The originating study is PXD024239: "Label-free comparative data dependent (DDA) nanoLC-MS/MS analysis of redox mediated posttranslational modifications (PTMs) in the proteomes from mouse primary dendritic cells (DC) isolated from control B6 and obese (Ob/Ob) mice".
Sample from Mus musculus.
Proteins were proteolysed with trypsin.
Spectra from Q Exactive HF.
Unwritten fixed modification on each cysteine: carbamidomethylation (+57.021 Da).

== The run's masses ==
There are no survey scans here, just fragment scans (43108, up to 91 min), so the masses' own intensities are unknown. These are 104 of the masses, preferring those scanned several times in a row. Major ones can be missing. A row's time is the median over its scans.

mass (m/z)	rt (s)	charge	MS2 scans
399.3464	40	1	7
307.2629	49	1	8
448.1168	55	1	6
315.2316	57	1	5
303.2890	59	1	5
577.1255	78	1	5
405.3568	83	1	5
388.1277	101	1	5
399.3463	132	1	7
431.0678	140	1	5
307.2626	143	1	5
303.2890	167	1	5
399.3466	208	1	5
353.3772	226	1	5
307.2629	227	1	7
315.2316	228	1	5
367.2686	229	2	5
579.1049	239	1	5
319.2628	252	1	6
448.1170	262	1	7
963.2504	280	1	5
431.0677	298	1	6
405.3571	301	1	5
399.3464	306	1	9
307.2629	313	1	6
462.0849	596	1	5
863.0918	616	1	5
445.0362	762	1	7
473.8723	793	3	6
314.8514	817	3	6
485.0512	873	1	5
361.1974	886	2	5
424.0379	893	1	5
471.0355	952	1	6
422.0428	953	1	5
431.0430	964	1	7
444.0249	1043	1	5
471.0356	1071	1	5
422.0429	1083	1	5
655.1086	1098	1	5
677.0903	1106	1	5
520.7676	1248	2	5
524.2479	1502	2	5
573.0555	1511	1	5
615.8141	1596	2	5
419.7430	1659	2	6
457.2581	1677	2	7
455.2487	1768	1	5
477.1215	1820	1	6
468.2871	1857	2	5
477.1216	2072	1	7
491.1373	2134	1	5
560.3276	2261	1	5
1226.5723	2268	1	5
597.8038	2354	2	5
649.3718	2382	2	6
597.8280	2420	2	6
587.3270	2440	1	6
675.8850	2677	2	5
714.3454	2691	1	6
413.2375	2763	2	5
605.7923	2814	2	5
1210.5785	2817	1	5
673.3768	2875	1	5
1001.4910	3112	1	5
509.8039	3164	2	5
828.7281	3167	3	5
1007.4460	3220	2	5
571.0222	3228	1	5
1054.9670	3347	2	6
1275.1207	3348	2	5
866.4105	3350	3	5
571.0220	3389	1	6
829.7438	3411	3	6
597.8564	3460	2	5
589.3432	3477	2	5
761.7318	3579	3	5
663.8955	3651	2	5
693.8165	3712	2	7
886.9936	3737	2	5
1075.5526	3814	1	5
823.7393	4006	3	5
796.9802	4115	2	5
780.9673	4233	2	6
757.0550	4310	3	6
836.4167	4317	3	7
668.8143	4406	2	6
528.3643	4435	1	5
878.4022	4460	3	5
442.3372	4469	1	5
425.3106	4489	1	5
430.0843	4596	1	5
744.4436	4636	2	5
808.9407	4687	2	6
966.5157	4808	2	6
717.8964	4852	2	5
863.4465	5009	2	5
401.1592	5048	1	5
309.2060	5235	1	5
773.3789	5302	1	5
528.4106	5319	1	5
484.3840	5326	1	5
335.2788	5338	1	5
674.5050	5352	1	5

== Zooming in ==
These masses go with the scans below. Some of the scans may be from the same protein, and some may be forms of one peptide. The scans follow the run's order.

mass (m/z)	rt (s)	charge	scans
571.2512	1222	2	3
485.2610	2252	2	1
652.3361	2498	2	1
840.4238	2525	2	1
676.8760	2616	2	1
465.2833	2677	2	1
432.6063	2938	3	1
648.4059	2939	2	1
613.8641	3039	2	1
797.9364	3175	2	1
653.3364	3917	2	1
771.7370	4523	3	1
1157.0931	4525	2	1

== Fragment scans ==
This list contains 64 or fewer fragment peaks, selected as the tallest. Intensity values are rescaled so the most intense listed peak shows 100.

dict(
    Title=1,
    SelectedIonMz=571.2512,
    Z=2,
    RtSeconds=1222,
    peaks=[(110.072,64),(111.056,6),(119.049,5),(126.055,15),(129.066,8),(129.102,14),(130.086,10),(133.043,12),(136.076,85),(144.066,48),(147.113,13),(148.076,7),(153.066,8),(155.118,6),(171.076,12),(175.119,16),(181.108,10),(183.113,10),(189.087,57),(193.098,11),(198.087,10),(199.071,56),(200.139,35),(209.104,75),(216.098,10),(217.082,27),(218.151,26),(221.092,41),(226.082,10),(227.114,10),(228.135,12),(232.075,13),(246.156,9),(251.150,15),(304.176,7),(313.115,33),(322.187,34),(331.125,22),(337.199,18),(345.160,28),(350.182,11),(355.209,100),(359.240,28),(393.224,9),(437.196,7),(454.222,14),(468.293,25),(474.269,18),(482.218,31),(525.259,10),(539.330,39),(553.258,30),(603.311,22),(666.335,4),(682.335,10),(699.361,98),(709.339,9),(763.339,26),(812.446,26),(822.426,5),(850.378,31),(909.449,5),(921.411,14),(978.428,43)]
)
Top hit: YGASCEDIAR
ID confidence: 0.99
Competing matches: none in contention
From: Dihydrolipoyl dehydrogenase, mitochondrial (Dld, O08749)
What each peak is:
| m/z | ion |
|---|---|
| 133.043 | Imm-C(cam) |
| 136.076 | Imm-Y |
| 175.119 | y1 |
| 193.098 | a2 |
| 198.087 | internal GAS-H2O |
| 216.098 | internal GAS |
| 221.092 | b2 |
| 246.156 | y2 |
| 359.240 | y3 |
| 474.269 | y4 |
| 603.311 | y5 |
| 763.339 | y6 |
| 850.378 | y7 |
| 921.411 | y8 |
| 978.428 | y9 |

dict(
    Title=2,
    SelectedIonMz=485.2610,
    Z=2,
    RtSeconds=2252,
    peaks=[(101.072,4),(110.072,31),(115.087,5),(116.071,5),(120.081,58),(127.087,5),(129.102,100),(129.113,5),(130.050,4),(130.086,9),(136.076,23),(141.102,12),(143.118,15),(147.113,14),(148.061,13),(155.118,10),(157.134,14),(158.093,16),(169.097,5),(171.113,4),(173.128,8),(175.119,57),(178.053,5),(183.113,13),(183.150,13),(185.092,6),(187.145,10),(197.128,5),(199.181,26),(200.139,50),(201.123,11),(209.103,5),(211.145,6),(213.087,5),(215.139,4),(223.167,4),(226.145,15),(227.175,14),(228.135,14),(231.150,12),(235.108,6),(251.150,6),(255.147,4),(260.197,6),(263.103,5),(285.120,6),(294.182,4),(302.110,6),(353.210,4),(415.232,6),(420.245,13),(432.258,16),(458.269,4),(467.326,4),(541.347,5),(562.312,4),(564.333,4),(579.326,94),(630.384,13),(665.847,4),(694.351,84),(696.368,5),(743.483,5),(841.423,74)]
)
Top hit: KFDFSGLR
ID confidence: 0.99
Competing matches: none in contention
From: Nck-associated protein 1-like (Nckap1l, Q8K1X4)
What each peak is:
| m/z | ion |
|---|---|
| 120.081 | Imm-F |
| 129.113 | Imm-R |
| 158.093 | y1-NH3 |
| 175.119 | y1 |
| 415.232 | y4-NH3 |
| 432.258 | y4 |
| 579.326 | y5 |
| 694.351 | y6 |
| 841.423 | y7 |

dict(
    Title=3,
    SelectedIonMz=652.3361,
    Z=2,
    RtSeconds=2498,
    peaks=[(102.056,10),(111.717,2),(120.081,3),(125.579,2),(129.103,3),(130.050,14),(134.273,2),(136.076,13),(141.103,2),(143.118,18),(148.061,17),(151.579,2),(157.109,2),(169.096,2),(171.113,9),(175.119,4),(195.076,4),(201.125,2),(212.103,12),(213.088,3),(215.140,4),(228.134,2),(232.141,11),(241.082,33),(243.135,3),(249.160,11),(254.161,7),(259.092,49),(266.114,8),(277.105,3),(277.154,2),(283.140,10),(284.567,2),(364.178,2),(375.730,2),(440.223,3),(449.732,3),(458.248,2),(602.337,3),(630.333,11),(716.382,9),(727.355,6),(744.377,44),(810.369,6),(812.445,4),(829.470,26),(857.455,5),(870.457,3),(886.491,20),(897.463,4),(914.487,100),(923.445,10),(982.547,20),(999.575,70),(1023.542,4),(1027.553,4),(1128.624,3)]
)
Top hit: RPFTQNLGLEE
ID confidence: 0.99
Competing matches: none in contention
From: Dihydrolipoyl dehydrogenase, mitochondrial (Dld, O08749)
What each peak is:
| m/z | ion |
|---|---|
| 102.056 | Imm-E |
| 120.081 | Imm-F |
| 130.050 | y1-H2O |
| 143.118 | internal LG-CO |
| 148.061 | y1 |
| 171.113 | internal LG |
| 215.140 | internal LE-CO |
| 228.134 | internal NL |
| 243.135 | internal LE |
| 254.161 | b2 |
| 259.092 | y2-H2O |
| 277.105 | y2 |
| 364.178 | b6-NH3 2+ |
| 602.337 | a5 |
| 630.333 | b5 |
| 716.382 | a6 |
| 727.355 | b6-NH3 |
| 744.377 | b6 |
| 829.470 | a7 |
| 857.455 | b7 |
| 886.491 | a8 |
| 897.463 | b8-NH3 |
| 914.487 | b8 |
| 999.575 | a9 |
| 1027.553 | b9 |

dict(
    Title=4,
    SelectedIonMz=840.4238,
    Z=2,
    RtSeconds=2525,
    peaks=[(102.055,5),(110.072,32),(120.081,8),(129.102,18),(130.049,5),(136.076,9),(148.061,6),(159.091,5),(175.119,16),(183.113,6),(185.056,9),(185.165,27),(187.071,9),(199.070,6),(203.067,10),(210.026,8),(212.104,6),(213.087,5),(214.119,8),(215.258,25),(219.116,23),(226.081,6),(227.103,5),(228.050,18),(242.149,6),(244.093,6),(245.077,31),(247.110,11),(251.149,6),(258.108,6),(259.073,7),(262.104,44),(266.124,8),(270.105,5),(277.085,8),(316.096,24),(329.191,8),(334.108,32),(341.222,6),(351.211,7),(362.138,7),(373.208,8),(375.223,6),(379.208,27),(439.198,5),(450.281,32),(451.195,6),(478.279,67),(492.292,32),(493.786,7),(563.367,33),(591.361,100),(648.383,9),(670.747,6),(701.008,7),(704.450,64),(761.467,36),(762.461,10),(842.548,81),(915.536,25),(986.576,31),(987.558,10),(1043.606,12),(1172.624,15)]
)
Top hit: VLGAHILGPGAGEM(+15.99)VNE
ID confidence: 0.99
Competing matches: none in contention
From: Dihydrolipoyl dehydrogenase, mitochondrial (Dld, O08749)
What each peak is:
| m/z | ion |
|---|---|
| 102.055 | Imm-E |
| 110.072 | Imm-H |
| 130.049 | y1-H2O |
| 148.061 | y1 |
| 185.165 | a2 |
| 187.071 | internal GE |
| 212.104 | internal GPG |
| 214.119 | internal VN |
| 219.116 | internal M(+15.99)V-CO |
| 242.149 | internal LGA |
| 244.093 | y2-H2O |
| 245.077 | y2-NH3 |
| 247.110 | internal M(+15.99)V |
| 251.149 | internal HI |
| 258.108 | internal AGE |
| 259.073 | internal EM(+15.99)-H2O |
| 262.104 | y2 |
| 266.124 | internal GAH |
| 277.085 | internal EM(+15.99) |
| 316.096 | internal GEM(+15.99)-H2O |
| 334.108 | internal GEM(+15.99) |
| 341.222 | b4 |
| 379.208 | internal LGAH |
| 450.281 | a5 |
| 478.279 | b5 |
| 493.786 | b11 2+ |
| 563.367 | a6 |
| 591.361 | b6 |
| 704.450 | b7 |
| 761.467 | b8 |
| 915.536 | b10 |
| 986.576 | b11 |
| 1043.606 | b12 |
| 1172.624 | b13 |

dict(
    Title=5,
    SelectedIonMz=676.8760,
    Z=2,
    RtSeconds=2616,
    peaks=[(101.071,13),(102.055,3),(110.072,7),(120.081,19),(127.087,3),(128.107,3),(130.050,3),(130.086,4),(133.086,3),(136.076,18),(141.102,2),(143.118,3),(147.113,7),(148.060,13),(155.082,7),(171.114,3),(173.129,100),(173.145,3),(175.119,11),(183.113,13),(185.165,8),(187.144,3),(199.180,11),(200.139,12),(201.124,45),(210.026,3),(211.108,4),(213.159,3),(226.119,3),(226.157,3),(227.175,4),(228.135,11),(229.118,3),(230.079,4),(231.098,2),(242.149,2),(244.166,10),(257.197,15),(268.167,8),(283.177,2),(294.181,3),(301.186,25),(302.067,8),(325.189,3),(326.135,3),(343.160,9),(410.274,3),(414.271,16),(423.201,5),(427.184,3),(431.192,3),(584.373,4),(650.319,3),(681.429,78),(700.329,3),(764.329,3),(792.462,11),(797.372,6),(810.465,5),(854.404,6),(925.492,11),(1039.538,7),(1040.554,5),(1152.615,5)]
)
Top hit: TVLNDEPGLLGPK
ID confidence: 0.99
Competing matches: none in contention
From: Nck-associated protein 1-like (Nckap1l, Q8K1X4)
What each peak is:
| m/z | ion |
|---|---|
| 102.055 | Imm-E |
| 127.087 | internal PG-CO |
| 130.086 | y1-NH3 |
| 143.118 | internal GL-CO |
| 147.113 | y1 |
| 155.082 | internal PG |
| 171.114 | internal GL |
| 173.129 | a2 |
| 183.113 | b2-H2O |
| 185.165 | internal VL-CO |
| 199.180 | internal LL-CO |
| 200.139 | internal LN-CO |
| 201.124 | b2 |
| 213.159 | internal VL |
| 227.175 | internal LL |
| 228.135 | internal LN |
| 230.079 | internal ND |
| 244.166 | y2 |
| 268.167 | internal PGL |
| 283.177 | y3-H2O |
| 301.186 | y3 |
| 343.160 | internal LND |
| 414.271 | y4 |
| 584.373 | y6 |
| 681.429 | y7 |
| 792.462 | y8-H2O |
| 810.465 | y8 |
| 925.492 | y9 |
| 1039.538 | y10 |
| 1152.615 | y11 |

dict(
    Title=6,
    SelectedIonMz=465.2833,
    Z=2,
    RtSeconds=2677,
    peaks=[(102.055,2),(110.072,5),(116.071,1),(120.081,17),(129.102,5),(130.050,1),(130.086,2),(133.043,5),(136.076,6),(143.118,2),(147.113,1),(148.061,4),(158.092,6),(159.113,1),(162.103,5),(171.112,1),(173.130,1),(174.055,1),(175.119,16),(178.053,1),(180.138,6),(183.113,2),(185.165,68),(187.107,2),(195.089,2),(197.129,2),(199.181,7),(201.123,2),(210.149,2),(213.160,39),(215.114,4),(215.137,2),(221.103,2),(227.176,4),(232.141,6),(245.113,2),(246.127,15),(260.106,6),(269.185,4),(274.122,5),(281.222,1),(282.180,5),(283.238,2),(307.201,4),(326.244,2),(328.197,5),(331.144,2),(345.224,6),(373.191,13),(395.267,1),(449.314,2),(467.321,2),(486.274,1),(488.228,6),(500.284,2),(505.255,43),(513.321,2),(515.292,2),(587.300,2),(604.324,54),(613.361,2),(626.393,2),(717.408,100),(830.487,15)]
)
Top hit: VLLVCIGR
ID confidence: 0.99
Competing matches: none in contention
From: Dihydrolipoyl dehydrogenase, mitochondrial (Dld, O08749)
What each peak is:
| m/z | ion |
|---|---|
| 133.043 | Imm-C(cam) |
| 143.118 | internal IG-CO |
| 158.092 | y1-NH3 |
| 171.112 | internal IG |
| 175.119 | y1 |
| 185.165 | a2 |
| 199.181 | internal LL-CO |
| 213.160 | b2 |
| 215.114 | y2-NH3 |
| 227.176 | internal LL |
| 232.141 | y2 |
| 246.127 | internal CI-CO |
| 260.106 | internal VC |
| 274.122 | internal CI |
| 326.244 | b3 |
| 328.197 | y3-NH3 |
| 331.144 | internal CIG |
| 345.224 | y3 |
| 373.191 | internal LVC |
| 486.274 | internal LLVC |
| 488.228 | y4-NH3 |
| 505.255 | y4 |
| 587.300 | y5-NH3 |
| 604.324 | y5 |
| 717.408 | y6 |
| 830.487 | y7 |

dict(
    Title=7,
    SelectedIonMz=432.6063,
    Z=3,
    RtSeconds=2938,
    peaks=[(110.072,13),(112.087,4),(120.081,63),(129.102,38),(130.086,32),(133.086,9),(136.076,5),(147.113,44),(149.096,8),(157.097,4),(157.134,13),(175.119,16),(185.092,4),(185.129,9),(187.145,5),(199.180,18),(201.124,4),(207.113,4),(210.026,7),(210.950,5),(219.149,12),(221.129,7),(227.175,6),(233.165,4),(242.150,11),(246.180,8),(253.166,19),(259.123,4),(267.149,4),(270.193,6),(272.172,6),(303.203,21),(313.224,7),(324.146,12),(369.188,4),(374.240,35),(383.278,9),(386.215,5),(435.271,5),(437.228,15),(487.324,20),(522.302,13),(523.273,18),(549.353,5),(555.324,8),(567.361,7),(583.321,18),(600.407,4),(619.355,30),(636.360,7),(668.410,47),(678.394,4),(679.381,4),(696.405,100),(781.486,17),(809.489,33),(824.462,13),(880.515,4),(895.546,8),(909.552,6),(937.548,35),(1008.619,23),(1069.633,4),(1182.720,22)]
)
Top hit: ILRPSELLAGVK
ID confidence: 0.99
Competing matches: none in contention
From: Nck-associated protein 1-like (Nckap1l, Q8K1X4)
What each peak is:
| m/z | ion |
|---|---|
| 112.087 | Imm-R-NH3 |
| 129.102 | y1-H2O |
| 130.086 | y1-NH3 |
| 147.113 | y1 |
| 199.180 | a2 |
| 227.175 | b2 |
| 242.150 | internal LAG |
| 246.180 | y2 |
| 303.203 | y3 |
| 374.240 | y4 |
| 383.278 | b3 |
| 487.324 | y5 |
| 549.353 | b5-H2O |
| 567.361 | b5 |
| 600.407 | y6 |
| 668.410 | a6 |
| 678.394 | b6-H2O |
| 679.381 | b6-NH3 |
| 696.405 | b6 |
| 809.489 | b7 |
| 1069.633 | y10 |
| 1182.720 | y11 |

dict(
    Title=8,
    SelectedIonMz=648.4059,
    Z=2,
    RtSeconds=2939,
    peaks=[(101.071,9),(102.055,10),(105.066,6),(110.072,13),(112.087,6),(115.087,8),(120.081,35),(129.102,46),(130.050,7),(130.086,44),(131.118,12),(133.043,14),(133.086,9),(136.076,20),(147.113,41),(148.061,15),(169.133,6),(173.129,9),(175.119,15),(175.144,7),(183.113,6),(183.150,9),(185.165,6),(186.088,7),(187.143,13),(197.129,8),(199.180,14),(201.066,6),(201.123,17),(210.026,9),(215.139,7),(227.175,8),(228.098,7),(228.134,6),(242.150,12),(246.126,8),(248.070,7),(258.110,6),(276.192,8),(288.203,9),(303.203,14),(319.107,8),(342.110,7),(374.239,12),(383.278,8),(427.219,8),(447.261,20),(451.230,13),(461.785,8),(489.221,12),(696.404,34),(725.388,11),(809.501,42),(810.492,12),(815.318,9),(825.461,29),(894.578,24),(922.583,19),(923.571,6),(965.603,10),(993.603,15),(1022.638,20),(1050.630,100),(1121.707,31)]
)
Same neutral mass as scan 7, at another charge and at about the same time. Shared peaks include that scan's b2, b3, b6, y1, y3 and y4.
Top hit: ILRPSELLAGVK
ID confidence: 0.99
Competing matches: none in contention
From: Nck-associated protein 1-like (Nckap1l, Q8K1X4)
What each peak is:
| m/z | ion |
|---|---|
| 102.055 | Imm-E |
| 112.087 | Imm-R-NH3 |
| 129.102 | y1-H2O |
| 130.086 | y1-NH3 |
| 147.113 | y1 |
| 199.180 | a2 |
| 227.175 | b2 |
| 228.134 | internal AGV |
| 242.150 | internal LAG |
| 303.203 | y3 |
| 374.239 | y4 |
| 383.278 | b3 |
| 427.219 | internal PSEL |
| 461.785 | b8 2+ |
| 696.404 | b6 |
| 894.578 | a8 |
| 922.583 | b8 |
| 993.603 | b9 |
| 1022.638 | a10 |
| 1050.630 | b10 |

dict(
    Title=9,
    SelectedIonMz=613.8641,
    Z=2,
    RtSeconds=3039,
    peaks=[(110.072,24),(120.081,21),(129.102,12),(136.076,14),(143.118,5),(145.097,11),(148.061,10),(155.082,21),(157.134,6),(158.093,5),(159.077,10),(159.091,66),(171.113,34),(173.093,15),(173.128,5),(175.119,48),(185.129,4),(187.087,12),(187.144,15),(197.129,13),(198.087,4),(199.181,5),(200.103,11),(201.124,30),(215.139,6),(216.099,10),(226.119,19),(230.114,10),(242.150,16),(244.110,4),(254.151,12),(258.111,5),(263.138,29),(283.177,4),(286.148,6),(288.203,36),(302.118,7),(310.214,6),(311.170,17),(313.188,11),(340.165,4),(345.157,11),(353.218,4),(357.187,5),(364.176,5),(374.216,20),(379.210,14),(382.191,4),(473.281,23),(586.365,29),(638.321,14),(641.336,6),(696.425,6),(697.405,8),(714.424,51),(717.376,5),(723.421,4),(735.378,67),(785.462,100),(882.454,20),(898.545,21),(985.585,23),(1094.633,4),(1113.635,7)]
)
Top hit: LGASLAQLVAQR
ID confidence: 0.99
Competing matches: none in contention
From: 6-phosphogluconolactonase (Pgls, Q9CQ60)
What each peak is:
| m/z | ion |
|---|---|
| 143.118 | a2 |
| 158.093 | y1-NH3 |
| 171.113 | b2 |
| 175.119 | y1 |
| 198.087 | internal GAS-H2O |
| 216.099 | internal GAS |
| 242.150 | b3 |
| 286.148 | y2-NH3 |
| 311.170 | b4-H2O |
| 313.188 | internal LAQ |
| 357.187 | y3-NH3 |
| 374.216 | y3 |
| 473.281 | y4 |
| 586.365 | y5 |
| 697.405 | y6-NH3 |
| 714.424 | y6 |
| 785.462 | y7 |
| 898.545 | y8 |
| 985.585 | y9 |
| 1113.635 | y11 |

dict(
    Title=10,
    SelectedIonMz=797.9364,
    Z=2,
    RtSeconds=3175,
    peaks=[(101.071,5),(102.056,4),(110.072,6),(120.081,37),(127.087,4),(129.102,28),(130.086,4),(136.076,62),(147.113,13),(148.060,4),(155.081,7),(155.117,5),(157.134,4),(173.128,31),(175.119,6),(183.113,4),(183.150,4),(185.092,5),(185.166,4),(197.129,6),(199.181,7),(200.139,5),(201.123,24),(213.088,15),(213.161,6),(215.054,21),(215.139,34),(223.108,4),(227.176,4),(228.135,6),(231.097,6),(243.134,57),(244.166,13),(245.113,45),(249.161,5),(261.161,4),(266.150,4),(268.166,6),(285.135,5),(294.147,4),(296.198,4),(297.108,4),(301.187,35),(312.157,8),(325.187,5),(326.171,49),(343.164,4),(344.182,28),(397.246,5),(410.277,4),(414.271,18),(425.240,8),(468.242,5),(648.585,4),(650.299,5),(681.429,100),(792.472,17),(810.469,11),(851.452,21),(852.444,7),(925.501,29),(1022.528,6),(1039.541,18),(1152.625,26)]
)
Against scan 5, the neutral mass is about 242.12 Da heavier. Recurring here: that scan's y2, y3, y4, y7, y8, y9, y10 and y11.
Top hit: LETVLNDEPGLLGPK
ID confidence: 0.99
Competing matches: none in contention
From: Nck-associated protein 1-like (Nckap1l, Q8K1X4)
What each peak is:
| m/z | ion |
|---|---|
| 102.056 | Imm-E |
| 127.087 | internal PG-CO |
| 129.102 | y1-H2O |
| 130.086 | y1-NH3 |
| 147.113 | y1 |
| 155.081 | internal PG |
| 173.128 | internal TV-CO |
| 183.113 | internal TV-H2O |
| 185.166 | internal VL-CO |
| 199.181 | internal LL-CO |
| 200.139 | internal LN-CO |
| 201.123 | internal TV |
| 213.088 | internal ET-H2O |
| 213.161 | internal VL |
| 215.139 | a2 |
| 227.176 | internal LL |
| 228.135 | internal LN |
| 231.097 | internal ET |
| 243.134 | b2 |
| 244.166 | y2 |
| 268.166 | internal PGL |
| 301.187 | y3 |
| 326.171 | b3-H2O |
| 343.164 | internal LND |
| 344.182 | b3 |
| 397.246 | y4-NH3 |
| 414.271 | y4 |
| 425.240 | b4-H2O |
| 681.429 | y7 |
| 810.469 | y8 |
| 925.501 | y9 |
| 1039.541 | y10 |
| 1152.625 | y11 |

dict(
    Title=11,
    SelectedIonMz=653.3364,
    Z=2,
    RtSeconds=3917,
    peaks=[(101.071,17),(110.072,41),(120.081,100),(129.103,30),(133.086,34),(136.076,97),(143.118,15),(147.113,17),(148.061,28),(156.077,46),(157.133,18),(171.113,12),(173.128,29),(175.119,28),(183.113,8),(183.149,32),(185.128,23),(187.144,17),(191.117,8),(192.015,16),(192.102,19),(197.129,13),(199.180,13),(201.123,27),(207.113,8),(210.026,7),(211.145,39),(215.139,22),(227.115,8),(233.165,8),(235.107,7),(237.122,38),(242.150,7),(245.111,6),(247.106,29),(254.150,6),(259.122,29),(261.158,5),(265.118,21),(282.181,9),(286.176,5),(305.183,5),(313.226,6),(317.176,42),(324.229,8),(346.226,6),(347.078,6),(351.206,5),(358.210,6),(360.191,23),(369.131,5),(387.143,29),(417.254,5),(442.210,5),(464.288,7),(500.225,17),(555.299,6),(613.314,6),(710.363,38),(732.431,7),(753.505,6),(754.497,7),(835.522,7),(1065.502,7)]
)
Top hit: YTIAFPLICAH
ID confidence: 0.99
Competing matches: none in contention
From: Nck-associated protein 1-like (Nckap1l, Q8K1X4)
What each peak is:
| m/z | ion |
|---|---|
| 110.072 | Imm-H |
| 120.081 | Imm-F |
| 136.076 | Imm-Y |
| 156.077 | y1 |
| 157.133 | internal IA-CO |
| 183.149 | internal PL-CO |
| 185.128 | internal IA |
| 187.144 | internal TI-CO |
| 197.129 | internal TI-H2O |
| 211.145 | internal PL |
| 215.139 | internal TI |
| 227.115 | y2 |
| 237.122 | a2 |
| 247.106 | b2-H2O |
| 265.118 | b2 |
| 286.176 | internal TIA |
| 324.229 | internal PLI |
| 358.210 | internal FPL |
| 360.191 | b3-H2O |
| 369.131 | y3-H2O |
| 387.143 | y3 |
| 500.225 | y4 |
| 555.299 | internal PLICA |
| 613.314 | y5 |
| 710.363 | y6 |

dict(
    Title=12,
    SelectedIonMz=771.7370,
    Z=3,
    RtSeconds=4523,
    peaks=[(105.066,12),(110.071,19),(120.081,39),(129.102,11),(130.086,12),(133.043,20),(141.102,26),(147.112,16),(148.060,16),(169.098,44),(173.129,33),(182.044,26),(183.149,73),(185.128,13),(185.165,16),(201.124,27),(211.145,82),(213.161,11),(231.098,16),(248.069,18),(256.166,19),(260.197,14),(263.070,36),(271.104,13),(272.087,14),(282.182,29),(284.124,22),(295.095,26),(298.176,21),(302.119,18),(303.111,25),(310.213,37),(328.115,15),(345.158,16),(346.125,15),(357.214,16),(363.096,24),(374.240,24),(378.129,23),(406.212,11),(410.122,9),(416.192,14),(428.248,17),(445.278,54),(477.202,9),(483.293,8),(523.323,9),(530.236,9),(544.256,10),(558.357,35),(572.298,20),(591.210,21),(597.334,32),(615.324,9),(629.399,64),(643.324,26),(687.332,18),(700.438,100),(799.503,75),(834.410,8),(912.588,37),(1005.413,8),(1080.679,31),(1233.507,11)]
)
Top hit: LACAAGVSCDIDPALVAAIANLK
ID confidence: 0.99
Competing matches: none in contention
From: Nck-associated protein 1-like (Nckap1l, Q8K1X4)
What each peak is:
| m/z | ion |
|---|---|
| 129.102 | y1-H2O |
| 130.086 | y1-NH3 |
| 133.043 | Imm-C(cam) |
| 147.112 | y1 |
| 185.128 | b2 |
| 256.166 | internal AAI |
| 260.197 | y2 |
| 282.182 | internal PAL |
| 284.124 | internal DPA |
| 303.111 | internal ACA |
| 345.158 | b3 |
| 357.214 | y3-NH3 |
| 363.096 | internal SCD |
| 374.240 | y3 |
| 416.192 | b4 |
| 428.248 | y4-NH3 |
| 445.278 | y4 |
| 523.323 | internal PALVAA |
| 544.256 | b6 |
| 558.357 | y5 |
| 615.324 | a7 |
| 629.399 | y6 |
| 643.324 | b7 |
| 700.438 | y7 |
| 799.503 | y8 |
| 912.588 | y9 |
| 1005.413 | b10 |
| 1080.679 | y11 |

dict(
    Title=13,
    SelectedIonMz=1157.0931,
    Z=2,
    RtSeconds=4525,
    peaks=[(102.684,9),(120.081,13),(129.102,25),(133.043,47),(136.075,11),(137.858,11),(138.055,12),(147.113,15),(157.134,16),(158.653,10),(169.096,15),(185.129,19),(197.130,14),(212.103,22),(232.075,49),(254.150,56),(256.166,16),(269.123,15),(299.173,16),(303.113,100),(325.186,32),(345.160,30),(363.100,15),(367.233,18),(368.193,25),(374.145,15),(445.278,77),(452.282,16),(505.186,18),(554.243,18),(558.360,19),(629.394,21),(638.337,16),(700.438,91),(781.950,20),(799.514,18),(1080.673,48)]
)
The same neutral mass as scan 12, in a different charge state and at about the same time. Recurring here: that scan's b3, y1, y4, y5, y6, y7, y8 and y11.
Top hit: LACAAGVSCDIDPALVAAIANLK
ID confidence: 0.90
Competing matches: none in contention
From: Nck-associated protein 1-like (Nckap1l, Q8K1X4)
What each peak is:
| m/z | ion |
|---|---|
| 129.102 | y1-H2O |
| 133.043 | Imm-C(cam) |
| 147.113 | y1 |
| 157.134 | a2 |
| 185.129 | b2 |
| 256.166 | internal AAI |
| 299.173 | internal IAN |
| 303.113 | internal ACA |
| 345.160 | b3 |
| 363.100 | internal SCD |
| 445.278 | y4 |
| 558.360 | y5 |
| 629.394 | y6 |
| 700.438 | y7 |
| 799.514 | y8 |
| 1080.673 | y11 |

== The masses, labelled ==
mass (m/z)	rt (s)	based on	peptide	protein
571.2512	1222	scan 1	YGASCEDIAR	Dld
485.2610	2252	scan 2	KFDFSGLR	Nckap1l
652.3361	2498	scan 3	RPFTQNLGLEE	Dld
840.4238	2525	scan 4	VLGAHILGPGAGEM(+15.99)VNE	Dld
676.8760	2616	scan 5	TVLNDEPGLLGPK	Nckap1l
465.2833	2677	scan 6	VLLVCIGR	Dld
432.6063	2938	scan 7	ILRPSELLAGVK	Nckap1l
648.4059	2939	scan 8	ILRPSELLAGVK	Nckap1l
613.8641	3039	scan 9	LGASLAQLVAQR	Pgls
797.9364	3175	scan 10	LETVLNDEPGLLGPK	Nckap1l
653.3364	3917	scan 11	YTIAFPLICAH	Nckap1l
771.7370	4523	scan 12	LACAAGVSCDIDPALVAAIANLK	Nckap1l
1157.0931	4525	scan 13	LACAAGVSCDIDPALVAAIANLK	Nckap1l

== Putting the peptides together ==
- Scans 1, 3, 4 and 6: 4 peptides of Dihydrolipoyl dehydrogenase, mitochondrial (Dld, O08749). These scans cover residues 308-326, 450-466 and 473-482 of its 509 residues.
- Scans 2, 5, 7, 8, 10, 11, 12 and 13: 6 peptides of Nck-associated protein 1-like (Nckap1l, Q8K1X4). These scans cover residues 351-365, 479-486, 564-574, 734-745 and 962-984 of its 1134 residues.